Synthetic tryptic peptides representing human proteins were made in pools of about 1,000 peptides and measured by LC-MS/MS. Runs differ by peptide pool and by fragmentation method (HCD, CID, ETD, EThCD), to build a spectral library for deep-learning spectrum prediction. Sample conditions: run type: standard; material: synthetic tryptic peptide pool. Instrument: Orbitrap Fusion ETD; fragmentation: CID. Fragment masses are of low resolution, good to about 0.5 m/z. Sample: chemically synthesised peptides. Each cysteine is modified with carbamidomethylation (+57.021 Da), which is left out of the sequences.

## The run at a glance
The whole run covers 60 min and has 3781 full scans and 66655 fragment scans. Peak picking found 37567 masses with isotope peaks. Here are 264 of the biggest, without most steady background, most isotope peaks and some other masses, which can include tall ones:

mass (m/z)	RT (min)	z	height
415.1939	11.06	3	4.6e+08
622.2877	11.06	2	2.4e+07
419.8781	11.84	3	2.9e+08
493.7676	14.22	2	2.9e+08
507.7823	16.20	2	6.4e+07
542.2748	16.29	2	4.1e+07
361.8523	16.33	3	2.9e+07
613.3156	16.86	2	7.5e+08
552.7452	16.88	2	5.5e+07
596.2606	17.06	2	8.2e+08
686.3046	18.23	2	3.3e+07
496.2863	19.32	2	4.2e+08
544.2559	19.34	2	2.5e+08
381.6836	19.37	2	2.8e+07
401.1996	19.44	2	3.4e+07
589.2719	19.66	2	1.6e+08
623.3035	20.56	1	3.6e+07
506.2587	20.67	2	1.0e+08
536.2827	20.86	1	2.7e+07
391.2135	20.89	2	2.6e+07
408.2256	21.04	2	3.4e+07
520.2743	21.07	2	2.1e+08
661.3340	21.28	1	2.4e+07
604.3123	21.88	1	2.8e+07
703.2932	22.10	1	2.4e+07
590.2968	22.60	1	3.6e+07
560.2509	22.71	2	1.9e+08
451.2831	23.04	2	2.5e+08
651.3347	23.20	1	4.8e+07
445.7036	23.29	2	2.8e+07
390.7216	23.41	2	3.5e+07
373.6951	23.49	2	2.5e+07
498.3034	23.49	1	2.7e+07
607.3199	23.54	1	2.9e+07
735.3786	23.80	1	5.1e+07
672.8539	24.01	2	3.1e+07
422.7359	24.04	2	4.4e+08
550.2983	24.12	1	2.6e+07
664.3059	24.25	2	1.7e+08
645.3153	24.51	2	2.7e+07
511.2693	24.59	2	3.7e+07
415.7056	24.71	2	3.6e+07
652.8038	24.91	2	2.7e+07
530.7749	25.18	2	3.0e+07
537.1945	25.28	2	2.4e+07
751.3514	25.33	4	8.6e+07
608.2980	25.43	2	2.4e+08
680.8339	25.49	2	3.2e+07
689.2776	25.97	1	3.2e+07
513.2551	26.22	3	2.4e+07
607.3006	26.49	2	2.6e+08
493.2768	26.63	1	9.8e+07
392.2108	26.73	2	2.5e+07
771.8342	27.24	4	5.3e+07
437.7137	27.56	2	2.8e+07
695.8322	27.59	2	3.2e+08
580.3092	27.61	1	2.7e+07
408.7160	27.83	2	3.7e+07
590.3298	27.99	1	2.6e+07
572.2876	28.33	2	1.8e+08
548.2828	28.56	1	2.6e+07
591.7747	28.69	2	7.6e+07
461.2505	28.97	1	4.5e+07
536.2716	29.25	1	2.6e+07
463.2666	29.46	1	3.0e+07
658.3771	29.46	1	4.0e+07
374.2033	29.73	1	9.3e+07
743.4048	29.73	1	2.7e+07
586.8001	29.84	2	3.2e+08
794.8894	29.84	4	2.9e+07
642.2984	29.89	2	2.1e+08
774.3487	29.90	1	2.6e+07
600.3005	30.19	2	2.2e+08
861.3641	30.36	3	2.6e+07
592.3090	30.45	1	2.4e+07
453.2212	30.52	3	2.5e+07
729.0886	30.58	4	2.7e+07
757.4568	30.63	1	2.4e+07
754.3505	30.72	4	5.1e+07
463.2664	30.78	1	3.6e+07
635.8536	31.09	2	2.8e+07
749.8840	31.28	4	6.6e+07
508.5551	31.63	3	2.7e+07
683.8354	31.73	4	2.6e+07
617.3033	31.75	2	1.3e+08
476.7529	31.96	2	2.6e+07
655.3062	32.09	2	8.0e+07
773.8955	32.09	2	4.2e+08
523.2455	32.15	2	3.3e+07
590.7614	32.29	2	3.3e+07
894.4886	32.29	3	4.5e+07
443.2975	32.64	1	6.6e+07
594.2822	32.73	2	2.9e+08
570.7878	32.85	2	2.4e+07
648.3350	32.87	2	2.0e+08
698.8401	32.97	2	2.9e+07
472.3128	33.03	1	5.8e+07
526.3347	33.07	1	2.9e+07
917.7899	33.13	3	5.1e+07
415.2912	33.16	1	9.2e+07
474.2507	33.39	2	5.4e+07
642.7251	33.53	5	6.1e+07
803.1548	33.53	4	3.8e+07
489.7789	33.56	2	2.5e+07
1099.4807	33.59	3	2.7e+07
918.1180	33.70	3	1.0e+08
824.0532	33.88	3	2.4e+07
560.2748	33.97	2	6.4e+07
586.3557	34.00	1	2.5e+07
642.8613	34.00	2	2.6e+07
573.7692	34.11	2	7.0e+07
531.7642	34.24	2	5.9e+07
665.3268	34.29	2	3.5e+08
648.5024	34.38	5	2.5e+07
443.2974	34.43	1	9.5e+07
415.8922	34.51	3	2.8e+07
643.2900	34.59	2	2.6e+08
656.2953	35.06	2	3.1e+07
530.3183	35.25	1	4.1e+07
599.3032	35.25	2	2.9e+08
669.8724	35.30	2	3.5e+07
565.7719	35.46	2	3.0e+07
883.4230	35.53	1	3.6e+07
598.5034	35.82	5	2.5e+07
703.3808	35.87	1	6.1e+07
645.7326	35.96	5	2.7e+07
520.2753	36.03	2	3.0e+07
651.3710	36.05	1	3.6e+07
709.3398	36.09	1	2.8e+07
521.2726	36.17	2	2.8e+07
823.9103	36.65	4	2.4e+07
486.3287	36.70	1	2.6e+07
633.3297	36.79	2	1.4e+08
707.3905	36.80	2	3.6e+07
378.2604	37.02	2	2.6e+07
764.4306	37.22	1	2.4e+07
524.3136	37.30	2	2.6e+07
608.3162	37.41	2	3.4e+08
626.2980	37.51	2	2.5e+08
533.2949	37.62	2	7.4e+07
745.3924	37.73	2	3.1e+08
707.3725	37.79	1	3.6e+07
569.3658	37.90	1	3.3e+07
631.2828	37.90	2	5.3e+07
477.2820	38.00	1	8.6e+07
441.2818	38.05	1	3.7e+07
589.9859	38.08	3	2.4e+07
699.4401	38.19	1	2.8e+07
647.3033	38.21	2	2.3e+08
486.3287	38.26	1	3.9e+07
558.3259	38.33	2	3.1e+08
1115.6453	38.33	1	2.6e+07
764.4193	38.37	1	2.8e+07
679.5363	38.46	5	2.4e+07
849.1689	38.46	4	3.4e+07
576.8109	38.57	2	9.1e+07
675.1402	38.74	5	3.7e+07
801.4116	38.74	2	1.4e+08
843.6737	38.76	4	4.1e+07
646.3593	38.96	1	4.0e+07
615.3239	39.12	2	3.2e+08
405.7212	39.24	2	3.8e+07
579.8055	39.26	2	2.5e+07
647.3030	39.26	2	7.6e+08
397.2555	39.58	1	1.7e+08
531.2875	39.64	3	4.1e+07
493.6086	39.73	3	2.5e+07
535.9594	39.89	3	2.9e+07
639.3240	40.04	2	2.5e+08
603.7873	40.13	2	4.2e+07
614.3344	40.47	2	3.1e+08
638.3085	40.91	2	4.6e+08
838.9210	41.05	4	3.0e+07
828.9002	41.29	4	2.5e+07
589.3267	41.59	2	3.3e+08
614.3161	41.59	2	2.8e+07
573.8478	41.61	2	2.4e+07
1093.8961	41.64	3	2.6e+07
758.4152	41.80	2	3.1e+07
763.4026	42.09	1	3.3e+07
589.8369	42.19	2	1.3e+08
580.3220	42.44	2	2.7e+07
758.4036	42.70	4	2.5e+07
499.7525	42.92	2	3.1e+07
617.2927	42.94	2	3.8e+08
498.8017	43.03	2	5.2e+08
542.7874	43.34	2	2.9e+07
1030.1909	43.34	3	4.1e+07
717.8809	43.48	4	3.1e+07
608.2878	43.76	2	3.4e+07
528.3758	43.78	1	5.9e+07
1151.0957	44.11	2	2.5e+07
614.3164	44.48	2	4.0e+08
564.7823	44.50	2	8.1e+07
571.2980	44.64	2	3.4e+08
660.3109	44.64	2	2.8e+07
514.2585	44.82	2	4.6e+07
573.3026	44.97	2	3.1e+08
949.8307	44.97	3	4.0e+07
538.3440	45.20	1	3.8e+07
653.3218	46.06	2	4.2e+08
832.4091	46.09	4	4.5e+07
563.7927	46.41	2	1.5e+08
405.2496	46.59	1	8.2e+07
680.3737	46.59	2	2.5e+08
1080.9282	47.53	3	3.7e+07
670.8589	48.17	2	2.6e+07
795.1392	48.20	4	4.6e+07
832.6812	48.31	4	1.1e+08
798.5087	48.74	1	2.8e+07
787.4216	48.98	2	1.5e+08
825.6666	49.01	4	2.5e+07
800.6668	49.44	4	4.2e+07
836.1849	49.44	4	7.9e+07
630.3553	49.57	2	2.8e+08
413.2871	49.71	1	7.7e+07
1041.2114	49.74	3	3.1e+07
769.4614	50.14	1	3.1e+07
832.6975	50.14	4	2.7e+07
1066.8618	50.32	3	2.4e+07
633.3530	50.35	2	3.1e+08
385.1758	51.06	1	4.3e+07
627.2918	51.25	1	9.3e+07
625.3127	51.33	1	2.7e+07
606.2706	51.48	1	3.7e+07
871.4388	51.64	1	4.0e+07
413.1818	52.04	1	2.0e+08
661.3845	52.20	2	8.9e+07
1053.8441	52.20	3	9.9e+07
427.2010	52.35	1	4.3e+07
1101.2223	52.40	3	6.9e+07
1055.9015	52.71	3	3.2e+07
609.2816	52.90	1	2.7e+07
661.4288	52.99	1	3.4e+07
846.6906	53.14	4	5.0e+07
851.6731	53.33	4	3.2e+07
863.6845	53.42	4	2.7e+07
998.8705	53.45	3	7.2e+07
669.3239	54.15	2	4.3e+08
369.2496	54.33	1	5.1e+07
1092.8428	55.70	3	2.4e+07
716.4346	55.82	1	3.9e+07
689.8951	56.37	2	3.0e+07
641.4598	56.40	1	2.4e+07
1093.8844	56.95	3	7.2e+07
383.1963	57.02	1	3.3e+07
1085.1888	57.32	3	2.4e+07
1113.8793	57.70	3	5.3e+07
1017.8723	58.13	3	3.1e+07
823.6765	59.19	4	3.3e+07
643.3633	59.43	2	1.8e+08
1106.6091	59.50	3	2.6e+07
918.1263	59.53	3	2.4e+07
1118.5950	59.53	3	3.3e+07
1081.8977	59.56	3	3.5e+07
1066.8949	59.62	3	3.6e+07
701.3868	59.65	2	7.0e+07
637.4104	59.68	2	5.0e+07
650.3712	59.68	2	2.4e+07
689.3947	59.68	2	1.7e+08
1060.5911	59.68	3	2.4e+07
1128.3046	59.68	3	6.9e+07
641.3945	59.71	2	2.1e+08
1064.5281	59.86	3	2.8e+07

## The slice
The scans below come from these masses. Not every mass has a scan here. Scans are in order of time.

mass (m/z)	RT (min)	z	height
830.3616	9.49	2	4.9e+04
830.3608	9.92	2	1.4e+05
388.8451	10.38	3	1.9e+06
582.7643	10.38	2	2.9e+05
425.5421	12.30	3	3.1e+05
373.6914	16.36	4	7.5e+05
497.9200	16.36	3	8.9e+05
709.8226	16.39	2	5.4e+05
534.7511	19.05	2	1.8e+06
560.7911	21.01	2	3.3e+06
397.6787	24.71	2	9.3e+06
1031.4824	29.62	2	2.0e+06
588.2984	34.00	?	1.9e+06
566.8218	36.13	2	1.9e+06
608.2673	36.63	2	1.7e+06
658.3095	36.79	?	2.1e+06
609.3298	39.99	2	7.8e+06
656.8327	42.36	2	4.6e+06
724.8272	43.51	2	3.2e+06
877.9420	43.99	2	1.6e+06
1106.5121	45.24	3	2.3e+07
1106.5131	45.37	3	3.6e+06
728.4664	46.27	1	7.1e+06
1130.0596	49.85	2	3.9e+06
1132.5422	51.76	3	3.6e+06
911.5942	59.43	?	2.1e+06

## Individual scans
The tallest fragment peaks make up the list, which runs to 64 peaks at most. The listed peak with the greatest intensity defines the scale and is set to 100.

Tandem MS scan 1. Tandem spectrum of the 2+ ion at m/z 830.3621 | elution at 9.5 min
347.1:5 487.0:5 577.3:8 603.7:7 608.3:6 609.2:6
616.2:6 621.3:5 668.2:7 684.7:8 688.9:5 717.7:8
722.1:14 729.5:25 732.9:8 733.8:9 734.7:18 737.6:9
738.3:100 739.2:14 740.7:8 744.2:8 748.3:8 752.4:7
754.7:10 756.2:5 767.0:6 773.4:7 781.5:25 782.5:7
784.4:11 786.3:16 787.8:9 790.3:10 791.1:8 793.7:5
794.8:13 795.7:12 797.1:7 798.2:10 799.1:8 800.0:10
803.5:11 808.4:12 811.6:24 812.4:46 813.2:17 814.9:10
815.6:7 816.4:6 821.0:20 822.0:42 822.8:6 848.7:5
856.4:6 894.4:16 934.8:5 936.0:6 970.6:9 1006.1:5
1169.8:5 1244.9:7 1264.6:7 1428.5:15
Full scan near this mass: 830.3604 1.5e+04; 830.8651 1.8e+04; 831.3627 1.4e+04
Annotated peaks: 347.1 (y3), 608.3 (y5), 621.3 (b6-NH3), 722.1 (y6), 729.5 (y13-H2O^2), 738.3 (y13^2), 748.3 (b7-H2O), 894.4 (y8), 1264.6 (y11), 1428.5 (b13)
First choice: PSPNNQQATNTCDGR
How sure: very high, 99%
Other contenders: -

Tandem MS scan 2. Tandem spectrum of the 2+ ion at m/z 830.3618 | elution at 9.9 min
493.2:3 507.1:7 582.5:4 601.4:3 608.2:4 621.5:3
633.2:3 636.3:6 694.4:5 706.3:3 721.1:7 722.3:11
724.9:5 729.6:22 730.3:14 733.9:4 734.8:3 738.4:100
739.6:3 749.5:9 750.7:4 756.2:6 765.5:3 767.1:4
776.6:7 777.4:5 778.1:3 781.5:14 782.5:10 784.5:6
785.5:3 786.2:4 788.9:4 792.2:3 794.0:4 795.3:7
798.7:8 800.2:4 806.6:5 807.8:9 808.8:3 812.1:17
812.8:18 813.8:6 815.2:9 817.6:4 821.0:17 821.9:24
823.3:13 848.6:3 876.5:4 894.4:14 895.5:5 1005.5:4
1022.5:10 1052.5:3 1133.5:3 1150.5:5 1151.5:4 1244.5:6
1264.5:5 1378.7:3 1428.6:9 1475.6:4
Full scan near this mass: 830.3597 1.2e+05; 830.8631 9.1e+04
Same precursor as scan 1 and at about the same time. Shared peaks include that scan's b13, y5, y6, y8, y11 and y13^2.
Annotated peaks: 493.2 (b5-NH3), 507.1 (y4), 608.2 (y5), 722.3 (y6), 738.4 (y13^2), 823.3 (y7), 894.4 (y8), 895.5 (y8 M+1), 1005.5 (y9-NH3), 1022.5 (y9), 1052.5 (b10), 1133.5 (y10-NH3), 1150.5 (y10), 1151.5 (y10 M+1), 1264.5 (y11), 1378.7 (y12), 1428.6 (b13), 1475.6 (y13)
First choice: PSPNNQQATNTCDGR
How sure: very high, 99%
Other contenders: -

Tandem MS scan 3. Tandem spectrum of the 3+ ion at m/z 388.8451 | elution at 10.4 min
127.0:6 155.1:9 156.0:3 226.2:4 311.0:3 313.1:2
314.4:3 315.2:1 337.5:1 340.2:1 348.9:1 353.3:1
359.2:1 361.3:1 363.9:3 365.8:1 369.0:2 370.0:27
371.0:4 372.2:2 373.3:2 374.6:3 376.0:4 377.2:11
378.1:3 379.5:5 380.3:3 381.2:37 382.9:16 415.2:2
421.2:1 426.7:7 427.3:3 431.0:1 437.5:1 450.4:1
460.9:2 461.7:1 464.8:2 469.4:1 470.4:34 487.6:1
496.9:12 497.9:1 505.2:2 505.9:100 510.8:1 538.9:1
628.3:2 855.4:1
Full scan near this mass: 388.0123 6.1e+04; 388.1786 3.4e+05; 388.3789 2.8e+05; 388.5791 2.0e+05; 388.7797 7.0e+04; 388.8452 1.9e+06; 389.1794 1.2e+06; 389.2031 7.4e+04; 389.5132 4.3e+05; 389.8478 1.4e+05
Annotated peaks: 127.0 (a2), 155.1 (b2), 226.2 (b3), 370.0 (y10^3), 426.7 (y7^2), 470.4 (y8^2), 496.9 (y9-H2O^2 or b10-NH3^2), 505.2 (b10^2), 505.9 (y9^2)
First choice: GPASSHCQLAH
How sure: very high, 99%
Other contenders: -

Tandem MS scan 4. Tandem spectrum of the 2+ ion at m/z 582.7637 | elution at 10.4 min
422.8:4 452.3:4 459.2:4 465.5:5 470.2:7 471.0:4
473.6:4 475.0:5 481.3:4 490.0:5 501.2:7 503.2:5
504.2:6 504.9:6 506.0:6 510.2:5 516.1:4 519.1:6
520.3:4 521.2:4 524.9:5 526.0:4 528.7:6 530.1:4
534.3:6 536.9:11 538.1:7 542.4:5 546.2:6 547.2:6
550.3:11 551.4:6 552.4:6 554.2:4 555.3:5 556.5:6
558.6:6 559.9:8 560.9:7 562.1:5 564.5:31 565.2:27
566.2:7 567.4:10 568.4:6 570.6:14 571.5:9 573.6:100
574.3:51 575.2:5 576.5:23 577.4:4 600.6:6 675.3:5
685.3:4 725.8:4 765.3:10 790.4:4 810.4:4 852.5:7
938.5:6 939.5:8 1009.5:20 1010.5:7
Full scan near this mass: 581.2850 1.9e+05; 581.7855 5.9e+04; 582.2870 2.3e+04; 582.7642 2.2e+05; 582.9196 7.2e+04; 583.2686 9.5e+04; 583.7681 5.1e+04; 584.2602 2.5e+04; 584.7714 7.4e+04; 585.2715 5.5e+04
Annotated peaks: 573.6 (p-H2O^2), 765.3 (y6), 852.5 (y7), 938.5 (b9), 939.5 (y8), 1009.5 (b10)
First choice: GPASSHCQLAH
How sure: very high, 99%
Other contenders: -

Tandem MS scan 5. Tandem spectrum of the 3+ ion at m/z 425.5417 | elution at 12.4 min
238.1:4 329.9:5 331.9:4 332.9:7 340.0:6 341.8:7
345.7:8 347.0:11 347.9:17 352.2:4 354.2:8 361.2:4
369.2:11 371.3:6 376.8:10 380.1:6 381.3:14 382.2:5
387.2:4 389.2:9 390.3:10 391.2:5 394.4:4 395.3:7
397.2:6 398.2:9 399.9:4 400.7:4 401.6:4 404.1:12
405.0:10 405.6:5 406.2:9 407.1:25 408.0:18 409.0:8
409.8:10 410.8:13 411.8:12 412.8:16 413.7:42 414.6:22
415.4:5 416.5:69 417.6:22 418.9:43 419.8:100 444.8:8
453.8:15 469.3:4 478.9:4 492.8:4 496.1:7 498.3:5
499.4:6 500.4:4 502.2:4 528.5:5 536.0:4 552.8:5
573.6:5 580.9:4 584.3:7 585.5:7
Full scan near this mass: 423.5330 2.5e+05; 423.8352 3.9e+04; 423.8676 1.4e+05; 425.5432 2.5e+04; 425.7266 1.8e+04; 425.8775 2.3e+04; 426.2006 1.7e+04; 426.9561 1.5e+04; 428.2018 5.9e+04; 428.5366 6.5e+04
Annotated peaks: 369.2 (y3), 389.2 (b8^2), 390.3 (y7^2), 419.8 (p-H2O^3), 453.8 (b9^2), 498.3 (y4)
First choice: AGHTEPPSEPPR
How sure: very high, 99%
Other contenders: -

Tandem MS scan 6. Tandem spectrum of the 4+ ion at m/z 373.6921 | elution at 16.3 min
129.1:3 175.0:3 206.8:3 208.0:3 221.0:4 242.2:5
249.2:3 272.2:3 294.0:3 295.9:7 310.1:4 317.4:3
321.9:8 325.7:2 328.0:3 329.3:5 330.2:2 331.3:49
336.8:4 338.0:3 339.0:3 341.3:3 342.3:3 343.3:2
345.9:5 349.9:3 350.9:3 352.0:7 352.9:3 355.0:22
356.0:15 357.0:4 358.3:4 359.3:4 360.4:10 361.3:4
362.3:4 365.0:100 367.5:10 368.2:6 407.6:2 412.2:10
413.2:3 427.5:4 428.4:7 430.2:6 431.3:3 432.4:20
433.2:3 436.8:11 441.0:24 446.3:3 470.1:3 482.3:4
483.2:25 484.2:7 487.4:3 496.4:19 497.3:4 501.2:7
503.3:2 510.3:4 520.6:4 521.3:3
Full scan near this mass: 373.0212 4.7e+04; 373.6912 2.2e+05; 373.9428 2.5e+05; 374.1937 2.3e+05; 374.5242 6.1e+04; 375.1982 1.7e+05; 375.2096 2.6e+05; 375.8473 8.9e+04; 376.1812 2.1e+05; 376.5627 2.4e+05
Annotated peaks: 175.0 (y1), 272.2 (y2), 331.3 (b9^3), 412.2 (y4-H2O), 430.2 (y4), 432.4 (b8^2), 483.2 (y5-H2O), 496.4 (b9^2), 501.2 (y5)
First choice: GHVHSTPFQAGTPR
How sure: very high, 99%
Other contenders: -

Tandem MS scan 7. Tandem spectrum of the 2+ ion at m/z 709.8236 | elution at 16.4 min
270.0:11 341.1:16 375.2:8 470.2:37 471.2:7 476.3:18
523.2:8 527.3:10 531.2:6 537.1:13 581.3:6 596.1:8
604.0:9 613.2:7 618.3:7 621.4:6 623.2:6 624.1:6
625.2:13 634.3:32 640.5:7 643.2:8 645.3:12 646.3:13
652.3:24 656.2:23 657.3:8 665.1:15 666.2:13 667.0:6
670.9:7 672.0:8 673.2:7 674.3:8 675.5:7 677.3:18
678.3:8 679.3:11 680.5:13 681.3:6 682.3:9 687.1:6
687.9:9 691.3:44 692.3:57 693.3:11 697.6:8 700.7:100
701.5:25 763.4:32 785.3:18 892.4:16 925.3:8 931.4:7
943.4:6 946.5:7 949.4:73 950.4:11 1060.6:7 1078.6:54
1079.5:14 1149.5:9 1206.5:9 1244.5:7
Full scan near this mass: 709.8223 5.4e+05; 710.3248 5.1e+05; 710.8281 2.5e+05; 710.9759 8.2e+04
Annotated peaks: 270.0 (b3), 341.1 (b4), 375.2 (y3), 470.2 (b5), 471.2 (b5 M+1), 476.3 (y4), 527.3 (b6), 604.0 (y12^2), 634.3 (y6), 652.3 (y13^2), 656.2 (b7), 657.3 (b7 M+1), 700.7 (p-H2O^2), 763.4 (y7), 785.3 (b8), 892.4 (y8), 925.3 (b10-H2O), 931.4 (y9-H2O), 943.4 (b10), 949.4 (y9), 950.4 (y9 M+1), 1060.6 (y10-H2O), 1078.6 (y10), 1079.5 (y10 M+1), 1149.5 (y11), 1206.5 (y12), 1244.5 (b13)
First choice: DPGAEGEEGTTTVR
How sure: very high, 99%
Other contenders: -

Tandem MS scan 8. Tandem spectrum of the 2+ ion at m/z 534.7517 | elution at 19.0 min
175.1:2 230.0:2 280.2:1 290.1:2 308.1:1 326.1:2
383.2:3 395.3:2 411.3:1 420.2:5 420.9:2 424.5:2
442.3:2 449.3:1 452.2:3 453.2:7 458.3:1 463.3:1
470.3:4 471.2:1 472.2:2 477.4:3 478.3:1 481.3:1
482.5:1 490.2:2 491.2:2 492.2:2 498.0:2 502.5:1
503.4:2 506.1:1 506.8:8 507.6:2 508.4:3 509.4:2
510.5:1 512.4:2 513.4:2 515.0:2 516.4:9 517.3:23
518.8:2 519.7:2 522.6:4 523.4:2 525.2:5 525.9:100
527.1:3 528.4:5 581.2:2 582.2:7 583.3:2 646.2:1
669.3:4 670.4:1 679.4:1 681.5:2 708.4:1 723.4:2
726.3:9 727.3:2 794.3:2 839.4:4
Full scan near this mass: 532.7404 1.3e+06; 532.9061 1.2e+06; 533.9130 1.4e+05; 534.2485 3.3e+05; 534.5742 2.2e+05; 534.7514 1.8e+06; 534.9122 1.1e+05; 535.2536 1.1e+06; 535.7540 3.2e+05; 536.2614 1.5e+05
Annotated peaks: 290.1 (y2), 383.2 (b4-NH3), 420.2 (y7^2), 453.2 (y3), 470.3 (b5-NH3), 471.2 (b5-NH3 M+1), 525.9 (p-H2O^2), 582.2 (y4), 583.3 (y4 M+1), 669.3 (y5), 670.4 (y5 M+1), 726.3 (y6), 727.3 (y6 M+1), 839.4 (y7)
First choice: QTLGSEYDR
How sure: very high, 99%
Other contenders: -

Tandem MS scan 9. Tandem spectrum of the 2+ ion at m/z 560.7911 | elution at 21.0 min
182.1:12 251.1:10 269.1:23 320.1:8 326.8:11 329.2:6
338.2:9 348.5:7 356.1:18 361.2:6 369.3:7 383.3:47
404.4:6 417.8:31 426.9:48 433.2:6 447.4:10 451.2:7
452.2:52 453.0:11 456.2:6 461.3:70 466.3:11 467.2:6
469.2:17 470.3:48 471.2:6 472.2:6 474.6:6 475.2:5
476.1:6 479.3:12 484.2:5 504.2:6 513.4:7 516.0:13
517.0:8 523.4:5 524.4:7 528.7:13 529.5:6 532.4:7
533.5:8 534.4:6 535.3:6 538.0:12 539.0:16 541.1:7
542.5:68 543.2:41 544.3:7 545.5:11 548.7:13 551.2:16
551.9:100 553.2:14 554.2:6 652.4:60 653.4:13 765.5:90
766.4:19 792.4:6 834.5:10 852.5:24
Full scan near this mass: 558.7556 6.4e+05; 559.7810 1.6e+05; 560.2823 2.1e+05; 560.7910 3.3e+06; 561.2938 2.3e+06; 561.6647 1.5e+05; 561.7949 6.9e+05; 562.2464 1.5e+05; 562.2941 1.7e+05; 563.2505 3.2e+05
Annotated peaks: 182.1 (y1), 251.1 (y2-H2O), 269.1 (y2), 326.8 (b6^2), 329.2 (b3), 356.1 (y3), 383.3 (b7^2), 426.9 (b8^2), 451.2 (y4-H2O), 466.3 (b4), 469.2 (y4), 470.3 (b9^2), 551.9 (p-H2O^2), 553.2 (b5), 554.2 (b5 M+1), 652.4 (b6), 653.4 (b6 M+1), 765.5 (b7), 766.4 (b7 M+1), 792.4 (y7), 834.5 (b8-H2O), 852.5 (b8)
First choice: TARHSVLSSY
How sure: very high, 99%
Other contenders: -

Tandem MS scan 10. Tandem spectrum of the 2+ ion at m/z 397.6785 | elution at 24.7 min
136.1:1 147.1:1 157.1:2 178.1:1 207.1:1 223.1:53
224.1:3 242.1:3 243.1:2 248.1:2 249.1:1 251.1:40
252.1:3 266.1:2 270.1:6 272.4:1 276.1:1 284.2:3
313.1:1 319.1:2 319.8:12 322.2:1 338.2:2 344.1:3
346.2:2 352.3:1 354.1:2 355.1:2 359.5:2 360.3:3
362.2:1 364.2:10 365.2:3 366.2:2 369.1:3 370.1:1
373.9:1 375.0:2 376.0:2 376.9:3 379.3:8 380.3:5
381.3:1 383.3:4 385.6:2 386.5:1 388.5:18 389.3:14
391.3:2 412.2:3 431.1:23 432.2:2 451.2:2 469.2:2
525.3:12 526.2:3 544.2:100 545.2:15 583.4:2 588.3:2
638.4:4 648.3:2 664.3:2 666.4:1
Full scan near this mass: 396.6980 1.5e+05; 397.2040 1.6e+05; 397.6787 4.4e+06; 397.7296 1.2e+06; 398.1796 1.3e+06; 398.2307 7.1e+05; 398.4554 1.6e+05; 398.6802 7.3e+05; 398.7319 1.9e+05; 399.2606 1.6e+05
Annotated peaks: 223.1 (a2), 251.1 (b2), 344.1 (y3), 346.2 (b3-H2O), 354.1 (y6^2), 364.2 (b3), 365.2 (b3 M+1), 388.5 (p-H2O^2), 431.1 (y4), 432.2 (y4 M+1), 544.2 (y5), 545.2 (y5 M+1)
First choice: SYLSHMG
How sure: very high, 99%
Other contenders: -

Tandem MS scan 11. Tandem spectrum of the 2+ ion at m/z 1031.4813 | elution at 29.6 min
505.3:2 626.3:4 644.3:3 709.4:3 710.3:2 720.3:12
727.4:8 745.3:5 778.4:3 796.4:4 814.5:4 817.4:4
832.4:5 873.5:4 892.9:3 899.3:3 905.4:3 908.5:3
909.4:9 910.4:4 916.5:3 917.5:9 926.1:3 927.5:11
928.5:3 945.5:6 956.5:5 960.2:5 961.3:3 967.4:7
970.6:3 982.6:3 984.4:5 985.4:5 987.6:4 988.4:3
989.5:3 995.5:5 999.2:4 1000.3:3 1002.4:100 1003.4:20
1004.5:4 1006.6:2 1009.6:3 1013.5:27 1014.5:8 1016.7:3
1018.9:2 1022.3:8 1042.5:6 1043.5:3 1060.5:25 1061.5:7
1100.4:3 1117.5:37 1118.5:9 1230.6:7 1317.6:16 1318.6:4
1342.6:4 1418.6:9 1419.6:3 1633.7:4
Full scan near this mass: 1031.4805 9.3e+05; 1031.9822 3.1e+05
Annotated peaks: 505.3 (y5), 626.3 (b6-H2O), 644.3 (b6), 720.3 (y7), 727.4 (b7-H2O), 745.3 (b7), 814.5 (b8-H2O), 817.4 (y16^2), 832.4 (b8), 905.4 (y9), 917.5 (a9 or y18^2), 927.5 (b9-H2O), 945.5 (b9), 984.4 (y10-H2O), 1002.4 (y10), 1003.4 (y10 M+1), 1042.5 (b10-H2O), 1060.5 (b10), 1061.5 (b10 M+1), 1100.4 (y11-NH3), 1117.5 (y11), 1118.5 (y11 M+1), 1230.6 (y12), 1317.6 (y13), 1318.6 (y13 M+1), 1342.6 (b13), 1418.6 (y14), 1419.6 (y14 M+1), 1633.7 (y16)
First choice: EVSLSQTSLDPGQSQEGDGK
How sure: very high, 99%
Other contenders: -

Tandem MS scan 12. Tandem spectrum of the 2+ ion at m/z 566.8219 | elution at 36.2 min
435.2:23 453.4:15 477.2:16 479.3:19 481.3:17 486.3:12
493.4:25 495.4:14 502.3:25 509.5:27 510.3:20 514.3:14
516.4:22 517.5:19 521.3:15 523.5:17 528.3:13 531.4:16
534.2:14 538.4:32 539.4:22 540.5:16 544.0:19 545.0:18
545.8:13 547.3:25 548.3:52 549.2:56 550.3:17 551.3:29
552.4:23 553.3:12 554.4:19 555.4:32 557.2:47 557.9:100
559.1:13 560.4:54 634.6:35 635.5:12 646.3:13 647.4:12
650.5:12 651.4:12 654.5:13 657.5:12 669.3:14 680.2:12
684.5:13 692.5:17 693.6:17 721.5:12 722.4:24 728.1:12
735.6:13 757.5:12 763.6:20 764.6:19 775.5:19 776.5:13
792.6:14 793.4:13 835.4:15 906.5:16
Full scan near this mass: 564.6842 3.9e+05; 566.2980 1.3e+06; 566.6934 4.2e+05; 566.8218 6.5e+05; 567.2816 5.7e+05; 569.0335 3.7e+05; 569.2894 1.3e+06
Annotated peaks: 495.4 (y4), 521.3 (b5-H2O), 557.9 (p-H2O^2), 722.4 (y6), 757.5 (b7-H2O), 775.5 (b7), 835.4 (y7)
First choice: TPVLQVHPLE
How sure: very high, 99%
Other contenders: -

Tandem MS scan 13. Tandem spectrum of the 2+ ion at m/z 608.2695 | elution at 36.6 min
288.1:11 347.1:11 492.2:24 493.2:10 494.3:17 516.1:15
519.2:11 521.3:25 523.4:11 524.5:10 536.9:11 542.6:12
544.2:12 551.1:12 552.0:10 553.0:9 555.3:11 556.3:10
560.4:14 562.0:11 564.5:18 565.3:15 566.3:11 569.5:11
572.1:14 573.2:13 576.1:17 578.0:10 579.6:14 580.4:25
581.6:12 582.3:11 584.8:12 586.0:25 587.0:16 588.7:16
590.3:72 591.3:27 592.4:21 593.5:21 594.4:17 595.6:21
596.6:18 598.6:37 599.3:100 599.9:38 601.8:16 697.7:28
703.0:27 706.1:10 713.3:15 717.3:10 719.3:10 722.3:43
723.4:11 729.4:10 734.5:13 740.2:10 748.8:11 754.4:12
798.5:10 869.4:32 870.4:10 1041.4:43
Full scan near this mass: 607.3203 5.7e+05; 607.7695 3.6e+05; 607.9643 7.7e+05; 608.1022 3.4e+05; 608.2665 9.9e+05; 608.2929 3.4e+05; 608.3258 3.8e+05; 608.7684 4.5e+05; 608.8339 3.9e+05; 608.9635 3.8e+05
Annotated peaks: 288.1 (y2), 347.1 (b4), 492.2 (y4), 493.2 (y4 M+1), 521.3 (y9^2), 590.3 (y5-NH3), 591.3 (y5-NH3 M+1), 599.3 (p-H2O^2), 722.3 (y6), 723.4 (y6 M+1), 869.4 (y7), 870.4 (y7 M+1), 1041.4 (y9 or b10)
First choice: SSGDFDDGFLR
How sure: very high, 99%
Other contenders: -

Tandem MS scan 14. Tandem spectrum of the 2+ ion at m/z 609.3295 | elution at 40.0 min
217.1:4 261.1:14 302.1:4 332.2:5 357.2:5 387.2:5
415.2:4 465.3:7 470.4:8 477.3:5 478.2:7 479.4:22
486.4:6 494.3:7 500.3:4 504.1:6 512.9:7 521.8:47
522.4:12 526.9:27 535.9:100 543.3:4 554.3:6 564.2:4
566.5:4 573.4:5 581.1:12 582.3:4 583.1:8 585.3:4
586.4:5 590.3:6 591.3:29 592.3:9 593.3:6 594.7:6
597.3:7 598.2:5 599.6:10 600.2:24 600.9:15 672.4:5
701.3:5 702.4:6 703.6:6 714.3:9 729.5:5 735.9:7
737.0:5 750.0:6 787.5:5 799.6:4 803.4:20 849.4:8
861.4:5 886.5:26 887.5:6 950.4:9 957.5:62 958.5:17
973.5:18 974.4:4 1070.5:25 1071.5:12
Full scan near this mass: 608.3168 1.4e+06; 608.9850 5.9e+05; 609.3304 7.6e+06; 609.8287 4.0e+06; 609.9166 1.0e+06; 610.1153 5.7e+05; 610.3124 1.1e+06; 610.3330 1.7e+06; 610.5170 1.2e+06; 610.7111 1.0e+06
Annotated peaks: 261.1 (y2), 332.2 (y3), 479.4 (b9^2), 535.9 (b10^2), 600.2 (p-H2O^2), 672.4 (b6), 702.4 (y6), 787.5 (b7), 849.4 (y7), 886.5 (b8), 887.5 (b8 M+1), 950.4 (y8), 957.5 (b9), 958.5 (b9 M+1), 1070.5 (b10), 1071.5 (b10 M+1)
First choice: GPLTFRDVAIE
How sure: very high, 99%
Other contenders: -

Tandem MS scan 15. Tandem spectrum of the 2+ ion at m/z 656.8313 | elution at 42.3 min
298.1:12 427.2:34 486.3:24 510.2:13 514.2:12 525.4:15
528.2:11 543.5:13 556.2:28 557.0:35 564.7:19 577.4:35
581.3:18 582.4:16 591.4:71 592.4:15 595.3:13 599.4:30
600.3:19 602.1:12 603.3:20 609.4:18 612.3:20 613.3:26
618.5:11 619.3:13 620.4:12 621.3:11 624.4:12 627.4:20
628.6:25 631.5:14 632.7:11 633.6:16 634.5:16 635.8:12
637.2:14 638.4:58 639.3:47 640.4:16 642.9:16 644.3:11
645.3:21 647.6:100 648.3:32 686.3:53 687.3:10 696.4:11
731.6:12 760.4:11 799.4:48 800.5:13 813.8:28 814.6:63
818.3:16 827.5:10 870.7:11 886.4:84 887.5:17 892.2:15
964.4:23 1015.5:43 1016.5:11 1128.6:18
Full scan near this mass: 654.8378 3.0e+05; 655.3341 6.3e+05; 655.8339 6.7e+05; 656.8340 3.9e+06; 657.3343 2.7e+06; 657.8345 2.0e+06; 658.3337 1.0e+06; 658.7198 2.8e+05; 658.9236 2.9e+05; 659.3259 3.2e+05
Annotated peaks: 298.1 (b3), 427.2 (b4), 486.3 (y4 or a5), 514.2 (b5), 581.3 (y5-H2O), 591.4 (b11^2), 599.4 (y5), 609.4 (b6-H2O), 613.3 (y11^2), 627.4 (b6), 647.6 (p-H2O^2), 686.3 (y6), 687.3 (y6 M+1), 696.4 (b7-H2O), 799.4 (y7), 800.5 (y7 M+1), 827.5 (b8), 886.4 (y8), 887.5 (y8 M+1), 964.4 (b9), 1015.5 (y9), 1016.5 (y9 M+1), 1128.6 (y10)
First choice: SPLESLSLHGCL
How sure: very high, 99%
Other contenders: -

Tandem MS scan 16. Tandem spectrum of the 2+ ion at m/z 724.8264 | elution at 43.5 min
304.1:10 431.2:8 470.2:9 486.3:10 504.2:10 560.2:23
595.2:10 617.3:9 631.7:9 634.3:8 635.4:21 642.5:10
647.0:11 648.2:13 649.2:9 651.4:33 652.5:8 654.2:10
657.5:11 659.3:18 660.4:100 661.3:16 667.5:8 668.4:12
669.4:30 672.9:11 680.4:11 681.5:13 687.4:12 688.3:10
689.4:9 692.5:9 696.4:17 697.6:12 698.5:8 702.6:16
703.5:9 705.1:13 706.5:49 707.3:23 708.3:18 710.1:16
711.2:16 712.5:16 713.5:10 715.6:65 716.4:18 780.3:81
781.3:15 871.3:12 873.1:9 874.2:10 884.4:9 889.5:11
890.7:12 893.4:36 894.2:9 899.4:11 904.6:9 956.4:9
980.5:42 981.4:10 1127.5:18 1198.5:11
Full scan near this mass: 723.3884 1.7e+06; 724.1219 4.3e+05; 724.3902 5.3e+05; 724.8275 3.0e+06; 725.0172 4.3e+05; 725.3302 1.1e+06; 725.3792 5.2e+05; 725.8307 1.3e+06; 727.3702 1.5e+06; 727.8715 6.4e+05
Annotated peaks: 304.1 (b3-H2O), 431.2 (y4), 560.2 (y5), 669.4 (b6), 715.6 (p-H2O^2), 780.3 (y7), 781.3 (y7 M+1), 871.3 (b8-H2O), 889.5 (b8), 893.4 (y8), 894.2 (y8 M+1), 980.5 (y9), 981.4 (y9 M+1), 1127.5 (y10), 1198.5 (y11)
First choice: YSAFSLGYEFHAG
How sure: very high, 99%
Other contenders: -

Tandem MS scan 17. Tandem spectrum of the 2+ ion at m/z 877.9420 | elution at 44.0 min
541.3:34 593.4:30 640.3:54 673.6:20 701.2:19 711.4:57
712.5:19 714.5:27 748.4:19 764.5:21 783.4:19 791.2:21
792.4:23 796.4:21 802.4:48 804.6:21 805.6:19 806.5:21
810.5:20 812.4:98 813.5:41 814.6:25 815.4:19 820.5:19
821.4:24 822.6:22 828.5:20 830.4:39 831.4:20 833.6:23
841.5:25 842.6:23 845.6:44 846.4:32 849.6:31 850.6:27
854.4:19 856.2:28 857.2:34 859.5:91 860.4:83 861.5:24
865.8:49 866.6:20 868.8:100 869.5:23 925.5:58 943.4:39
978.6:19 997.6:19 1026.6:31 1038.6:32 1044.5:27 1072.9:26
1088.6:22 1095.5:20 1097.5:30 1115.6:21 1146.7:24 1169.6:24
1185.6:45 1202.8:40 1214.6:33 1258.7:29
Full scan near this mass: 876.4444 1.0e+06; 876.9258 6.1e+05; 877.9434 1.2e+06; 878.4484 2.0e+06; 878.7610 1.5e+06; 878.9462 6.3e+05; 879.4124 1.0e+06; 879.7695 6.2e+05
Annotated peaks: 541.3 (y5), 640.3 (y6), 711.4 (y7), 712.5 (y7 M+1), 764.5 (y15^2), 812.4 (y8), 813.5 (y8 M+1), 828.5 (y16^2), 830.4 (b8), 831.4 (b8 M+1), 868.8 (p-H2O^2), 925.5 (y9), 943.4 (b9), 1038.6 (y10), 1044.5 (b10), 1097.5 (b11-H2O), 1115.6 (b11), 1169.6 (y11), 1214.6 (b12)
First choice: VQAASEMLLTAVQEHGA
How sure: very high, 99%
Other contenders: -

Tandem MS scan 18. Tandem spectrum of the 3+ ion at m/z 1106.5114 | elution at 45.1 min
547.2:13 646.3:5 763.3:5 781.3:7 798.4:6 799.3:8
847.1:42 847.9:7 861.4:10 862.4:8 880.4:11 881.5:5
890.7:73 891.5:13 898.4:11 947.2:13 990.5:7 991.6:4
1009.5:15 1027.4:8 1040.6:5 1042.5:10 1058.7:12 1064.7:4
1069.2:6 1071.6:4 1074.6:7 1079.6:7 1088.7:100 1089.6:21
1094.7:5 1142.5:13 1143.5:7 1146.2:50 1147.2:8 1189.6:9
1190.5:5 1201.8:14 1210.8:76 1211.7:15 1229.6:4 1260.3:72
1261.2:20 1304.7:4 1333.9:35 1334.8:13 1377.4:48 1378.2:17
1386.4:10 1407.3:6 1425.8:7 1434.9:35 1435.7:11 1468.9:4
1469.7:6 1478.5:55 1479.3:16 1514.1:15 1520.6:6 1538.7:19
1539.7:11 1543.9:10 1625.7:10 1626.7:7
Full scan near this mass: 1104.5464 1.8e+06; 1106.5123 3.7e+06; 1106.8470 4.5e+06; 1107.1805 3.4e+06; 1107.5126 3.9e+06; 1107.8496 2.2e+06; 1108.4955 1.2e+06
Annotated peaks: 547.2 (y5), 646.3 (y6), 781.3 (b8-H2O), 798.4 (y14^2), 799.3 (b8), 847.1 (y15^2), 861.4 (y8), 880.4 (b9-H2O), 881.5 (b9-H2O M+1), 890.7 (y16^2), 898.4 (b9), 947.2 (y17^2), 990.5 (y9), 991.6 (y9 M+1), 1009.5 (b10-H2O or y27^3), 1027.4 (b10), 1058.7 (y28^3), 1079.6 (y19-H2O^2), 1088.7 (y19^2), 1142.5 (b11), 1143.5 (b11 M+1), 1146.2 (y20^2), 1189.6 (y11), 1190.5 (y11 M+1), 1210.8 (y21^2), 1260.3 (y22^2), 1304.7 (y12), 1333.9 (y23^2), 1377.4 (y24^2), 1386.4 (b25^2), 1434.9 (y25^2), 1478.5 (y26^2), 1514.1 (y27^2), 1520.6 (b14-H2O), 1538.7 (b14), 1539.7 (b14 M+1), 1543.9 (b28^2), 1625.7 (b15), 1626.7 (b15 M+1)
First choice: GSFASDSFVEDPWLSPKYDAQESQVSLDGR
How sure: very high, 99%
Other contenders: -

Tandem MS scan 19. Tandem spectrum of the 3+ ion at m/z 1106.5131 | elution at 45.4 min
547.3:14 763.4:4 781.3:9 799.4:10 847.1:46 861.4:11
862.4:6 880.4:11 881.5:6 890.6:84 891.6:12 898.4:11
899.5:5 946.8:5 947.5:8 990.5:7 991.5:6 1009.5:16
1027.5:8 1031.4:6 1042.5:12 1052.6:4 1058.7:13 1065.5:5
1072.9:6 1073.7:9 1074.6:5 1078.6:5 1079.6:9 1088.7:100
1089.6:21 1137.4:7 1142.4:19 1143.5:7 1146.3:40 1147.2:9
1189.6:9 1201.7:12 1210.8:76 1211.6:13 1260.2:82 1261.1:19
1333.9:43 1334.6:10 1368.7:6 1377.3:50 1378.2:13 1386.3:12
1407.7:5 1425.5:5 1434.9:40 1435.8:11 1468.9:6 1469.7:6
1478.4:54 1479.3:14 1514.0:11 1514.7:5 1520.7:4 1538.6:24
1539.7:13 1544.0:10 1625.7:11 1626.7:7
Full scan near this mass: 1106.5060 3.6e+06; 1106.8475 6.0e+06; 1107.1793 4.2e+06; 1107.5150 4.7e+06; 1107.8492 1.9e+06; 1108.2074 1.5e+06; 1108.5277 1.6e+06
The same precursor as scan 18 and at about the same time. Recurring here: scan 18's y21^2, y22^2, y23^2, y24^2, y25^2, y26^2, y27^2 and y28^3.
Annotated peaks: 547.3 (y5), 781.3 (b8-H2O), 799.4 (b8), 847.1 (y15^2), 861.4 (y8), 862.4 (y8 M+1), 880.4 (b9-H2O), 881.5 (b9-H2O M+1), 890.6 (y16^2), 898.4 (b9), 899.5 (b9 M+1), 946.8 (y17^2), 990.5 (y9), 1009.5 (b10-H2O or y27^3), 1027.5 (b10), 1058.7 (y28^3), 1079.6 (y19-H2O^2), 1088.7 (y19^2), 1142.4 (b11), 1143.5 (b11 M+1), 1146.3 (y20^2), 1189.6 (y11), 1201.7 (y21-H2O^2), 1210.8 (y21^2), 1260.2 (y22^2), 1333.9 (y23^2), 1377.3 (y24^2), 1386.3 (b25^2), 1407.7 (b13-H2O), 1425.5 (b13), 1434.9 (y25^2), 1478.4 (y26^2), 1514.0 (y27^2), 1520.7 (b14-H2O), 1538.6 (b14), 1539.7 (b14 M+1), 1544.0 (b28^2), 1625.7 (b15), 1626.7 (b15 M+1)
First choice: GSFASDSFVEDPWLSPKYDAQESQVSLDGR
How sure: very high, 99%
Other contenders: -

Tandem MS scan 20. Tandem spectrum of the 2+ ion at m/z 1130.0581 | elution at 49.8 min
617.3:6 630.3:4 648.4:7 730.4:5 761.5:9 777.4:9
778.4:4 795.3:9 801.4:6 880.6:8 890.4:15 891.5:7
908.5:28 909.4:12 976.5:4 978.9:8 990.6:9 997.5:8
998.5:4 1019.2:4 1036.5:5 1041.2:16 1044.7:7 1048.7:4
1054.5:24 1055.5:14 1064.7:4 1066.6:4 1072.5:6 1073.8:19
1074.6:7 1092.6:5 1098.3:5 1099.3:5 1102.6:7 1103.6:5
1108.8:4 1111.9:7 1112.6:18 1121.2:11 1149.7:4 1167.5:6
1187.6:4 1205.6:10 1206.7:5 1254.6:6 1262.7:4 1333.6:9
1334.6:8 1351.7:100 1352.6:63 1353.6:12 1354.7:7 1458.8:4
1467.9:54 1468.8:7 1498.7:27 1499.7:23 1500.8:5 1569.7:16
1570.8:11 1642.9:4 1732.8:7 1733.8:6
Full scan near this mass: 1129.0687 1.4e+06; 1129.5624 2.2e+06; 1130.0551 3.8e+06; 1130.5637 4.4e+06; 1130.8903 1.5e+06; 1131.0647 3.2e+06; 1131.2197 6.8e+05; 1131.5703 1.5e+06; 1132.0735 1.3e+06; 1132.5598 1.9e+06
Annotated peaks: 617.3 (y5), 730.4 (y6), 761.5 (b8), 801.4 (y7), 880.6 (a9), 890.4 (b9-H2O), 908.5 (b9), 909.4 (b9 M+1), 990.6 (b20^2), 997.5 (y9), 998.5 (y9 M+1), 1036.5 (y10-H2O), 1041.2 (b21^2), 1054.5 (y10), 1055.5 (y10 M+1), 1073.8 (y21^2), 1092.6 (b11), 1121.2 (p-H2O^2), 1167.5 (y11), 1187.6 (b12-H2O), 1205.6 (b12), 1206.7 (b12 M+1), 1254.6 (y12), 1262.7 (b13), 1333.6 (y13-H2O), 1334.6 (y13-H2O M+1), 1351.7 (y13), 1352.6 (y13 M+1), 1458.8 (b15), 1498.7 (y14), 1499.7 (y14 M+1), 1569.7 (y15), 1570.8 (y15 M+1), 1642.9 (b17), 1732.8 (y16), 1733.8 (y16 M+1)
First choice: IPGTSAYAFPSLGPVALAEHTC
How sure: very high, 99%
Other contenders: -

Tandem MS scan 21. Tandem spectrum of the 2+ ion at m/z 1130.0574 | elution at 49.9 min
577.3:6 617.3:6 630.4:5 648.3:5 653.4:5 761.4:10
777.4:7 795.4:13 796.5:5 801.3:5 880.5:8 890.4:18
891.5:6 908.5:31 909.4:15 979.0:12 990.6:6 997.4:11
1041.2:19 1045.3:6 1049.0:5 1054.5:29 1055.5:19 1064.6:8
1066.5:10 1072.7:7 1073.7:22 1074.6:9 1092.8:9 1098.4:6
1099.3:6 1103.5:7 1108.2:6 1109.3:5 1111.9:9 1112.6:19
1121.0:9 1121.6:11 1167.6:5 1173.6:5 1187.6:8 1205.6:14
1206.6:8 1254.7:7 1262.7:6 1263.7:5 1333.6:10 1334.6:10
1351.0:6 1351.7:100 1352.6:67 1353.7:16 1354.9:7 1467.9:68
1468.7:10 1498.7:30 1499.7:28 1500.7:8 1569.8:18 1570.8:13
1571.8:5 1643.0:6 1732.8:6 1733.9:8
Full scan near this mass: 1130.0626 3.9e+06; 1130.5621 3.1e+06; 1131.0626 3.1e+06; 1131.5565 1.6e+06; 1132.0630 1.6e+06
The same precursor as scan 20 and at about the same time. Recurring here: scan 20's y10, y11, y12, y13, y14, y15, y16 and y21^2.
Annotated peaks: 617.3 (y5), 761.4 (b8), 801.3 (y7), 880.5 (a9), 890.4 (b9-H2O), 908.5 (b9), 909.4 (b9 M+1), 997.4 (y9), 1041.2 (b21^2), 1054.5 (y10), 1055.5 (y10 M+1), 1064.6 (y21-H2O^2 or a11), 1073.7 (y21^2), 1121.0 (p-H2O^2), 1167.6 (y11), 1187.6 (b12-H2O), 1205.6 (b12), 1206.6 (b12 M+1), 1254.7 (y12), 1262.7 (b13), 1263.7 (b13 M+1), 1333.6 (y13-H2O), 1351.7 (y13), 1352.6 (y13 M+1), 1498.7 (y14), 1499.7 (y14 M+1), 1569.8 (y15), 1570.8 (y15 M+1), 1643.0 (b17), 1732.8 (y16), 1733.9 (y16 M+1)
First choice: IPGTSAYAFPSLGPVALAEHTC
How sure: very high, 99%
Other contenders: -

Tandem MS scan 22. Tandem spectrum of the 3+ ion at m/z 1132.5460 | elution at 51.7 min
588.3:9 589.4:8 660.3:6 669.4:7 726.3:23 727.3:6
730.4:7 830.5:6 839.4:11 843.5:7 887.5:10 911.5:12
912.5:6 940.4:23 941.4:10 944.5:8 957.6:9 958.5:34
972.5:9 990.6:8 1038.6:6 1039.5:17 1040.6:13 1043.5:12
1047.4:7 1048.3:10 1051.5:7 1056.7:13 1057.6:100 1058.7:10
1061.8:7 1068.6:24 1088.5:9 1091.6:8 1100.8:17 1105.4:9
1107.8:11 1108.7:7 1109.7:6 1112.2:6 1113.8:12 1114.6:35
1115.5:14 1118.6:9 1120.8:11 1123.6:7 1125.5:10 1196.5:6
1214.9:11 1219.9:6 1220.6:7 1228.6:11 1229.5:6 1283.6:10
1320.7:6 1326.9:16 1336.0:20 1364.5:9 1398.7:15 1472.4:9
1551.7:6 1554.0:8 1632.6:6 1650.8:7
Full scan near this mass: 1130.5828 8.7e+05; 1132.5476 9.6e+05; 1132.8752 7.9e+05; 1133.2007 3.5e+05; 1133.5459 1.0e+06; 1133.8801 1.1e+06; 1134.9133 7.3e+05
Relative to scan 8, the neutral mass is about 2327.13 Da heavier. The peaks in common include that scan's y5, y6 and y7.
Annotated peaks: 669.4 (y5), 726.3 (y6), 727.3 (y6 M+1), 839.4 (y7), 940.4 (y8), 941.4 (y8 M+1), 972.5 (y18^2), 990.6 (b17-H2O^2), 1048.3 (b18-H2O^2), 1051.5 (y9-NH3), 1068.6 (y9), 1091.6 (b19-H2O^2), 1100.8 (b19^2), 1107.8 (y21-H2O^2), 1125.5 (y10), 1196.5 (y11), 1228.6 (b22^2), 1283.6 (y12), 1326.9 (b24-H2O^2), 1336.0 (b24^2), 1364.5 (b25^2), 1398.7 (y13), 1472.4 (b27^2), 1551.7 (b13), 1554.0 (b28^2), 1650.8 (b14)
First choice: LHLLQWEEDSNSVVLSFDSAGQTLGSEYDR
How sure: high, 90%
Other contenders: -

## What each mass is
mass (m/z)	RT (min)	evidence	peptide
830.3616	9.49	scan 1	PSPNNQQATNTCDGR
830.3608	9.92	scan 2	PSPNNQQATNTCDGR
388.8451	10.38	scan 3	GPASSHCQLAH
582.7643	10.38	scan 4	GPASSHCQLAH
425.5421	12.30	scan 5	AGHTEPPSEPPR
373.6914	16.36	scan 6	GHVHSTPFQAGTPR
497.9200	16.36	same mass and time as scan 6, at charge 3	GHVHSTPFQAGTPR
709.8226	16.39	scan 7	DPGAEGEEGTTTVR
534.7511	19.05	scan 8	QTLGSEYDR
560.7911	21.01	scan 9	TARHSVLSSY
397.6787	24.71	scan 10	SYLSHMG
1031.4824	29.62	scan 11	EVSLSQTSLDPGQSQEGDGK
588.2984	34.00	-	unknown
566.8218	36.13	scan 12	TPVLQVHPLE
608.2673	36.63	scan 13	SSGDFDDGFLR
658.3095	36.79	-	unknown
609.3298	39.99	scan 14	GPLTFRDVAIE
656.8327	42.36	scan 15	SPLESLSLHGCL
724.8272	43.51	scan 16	YSAFSLGYEFHAG
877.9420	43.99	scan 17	VQAASEMLLTAVQEHGA
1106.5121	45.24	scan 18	GSFASDSFVEDPWLSPKYDAQESQVSLDGR
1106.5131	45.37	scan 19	GSFASDSFVEDPWLSPKYDAQESQVSLDGR
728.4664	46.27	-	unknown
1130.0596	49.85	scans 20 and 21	IPGTSAYAFPSLGPVALAEHTC
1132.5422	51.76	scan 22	LHLLQWEEDSNSVVLSFDSAGQTLGSEYDR
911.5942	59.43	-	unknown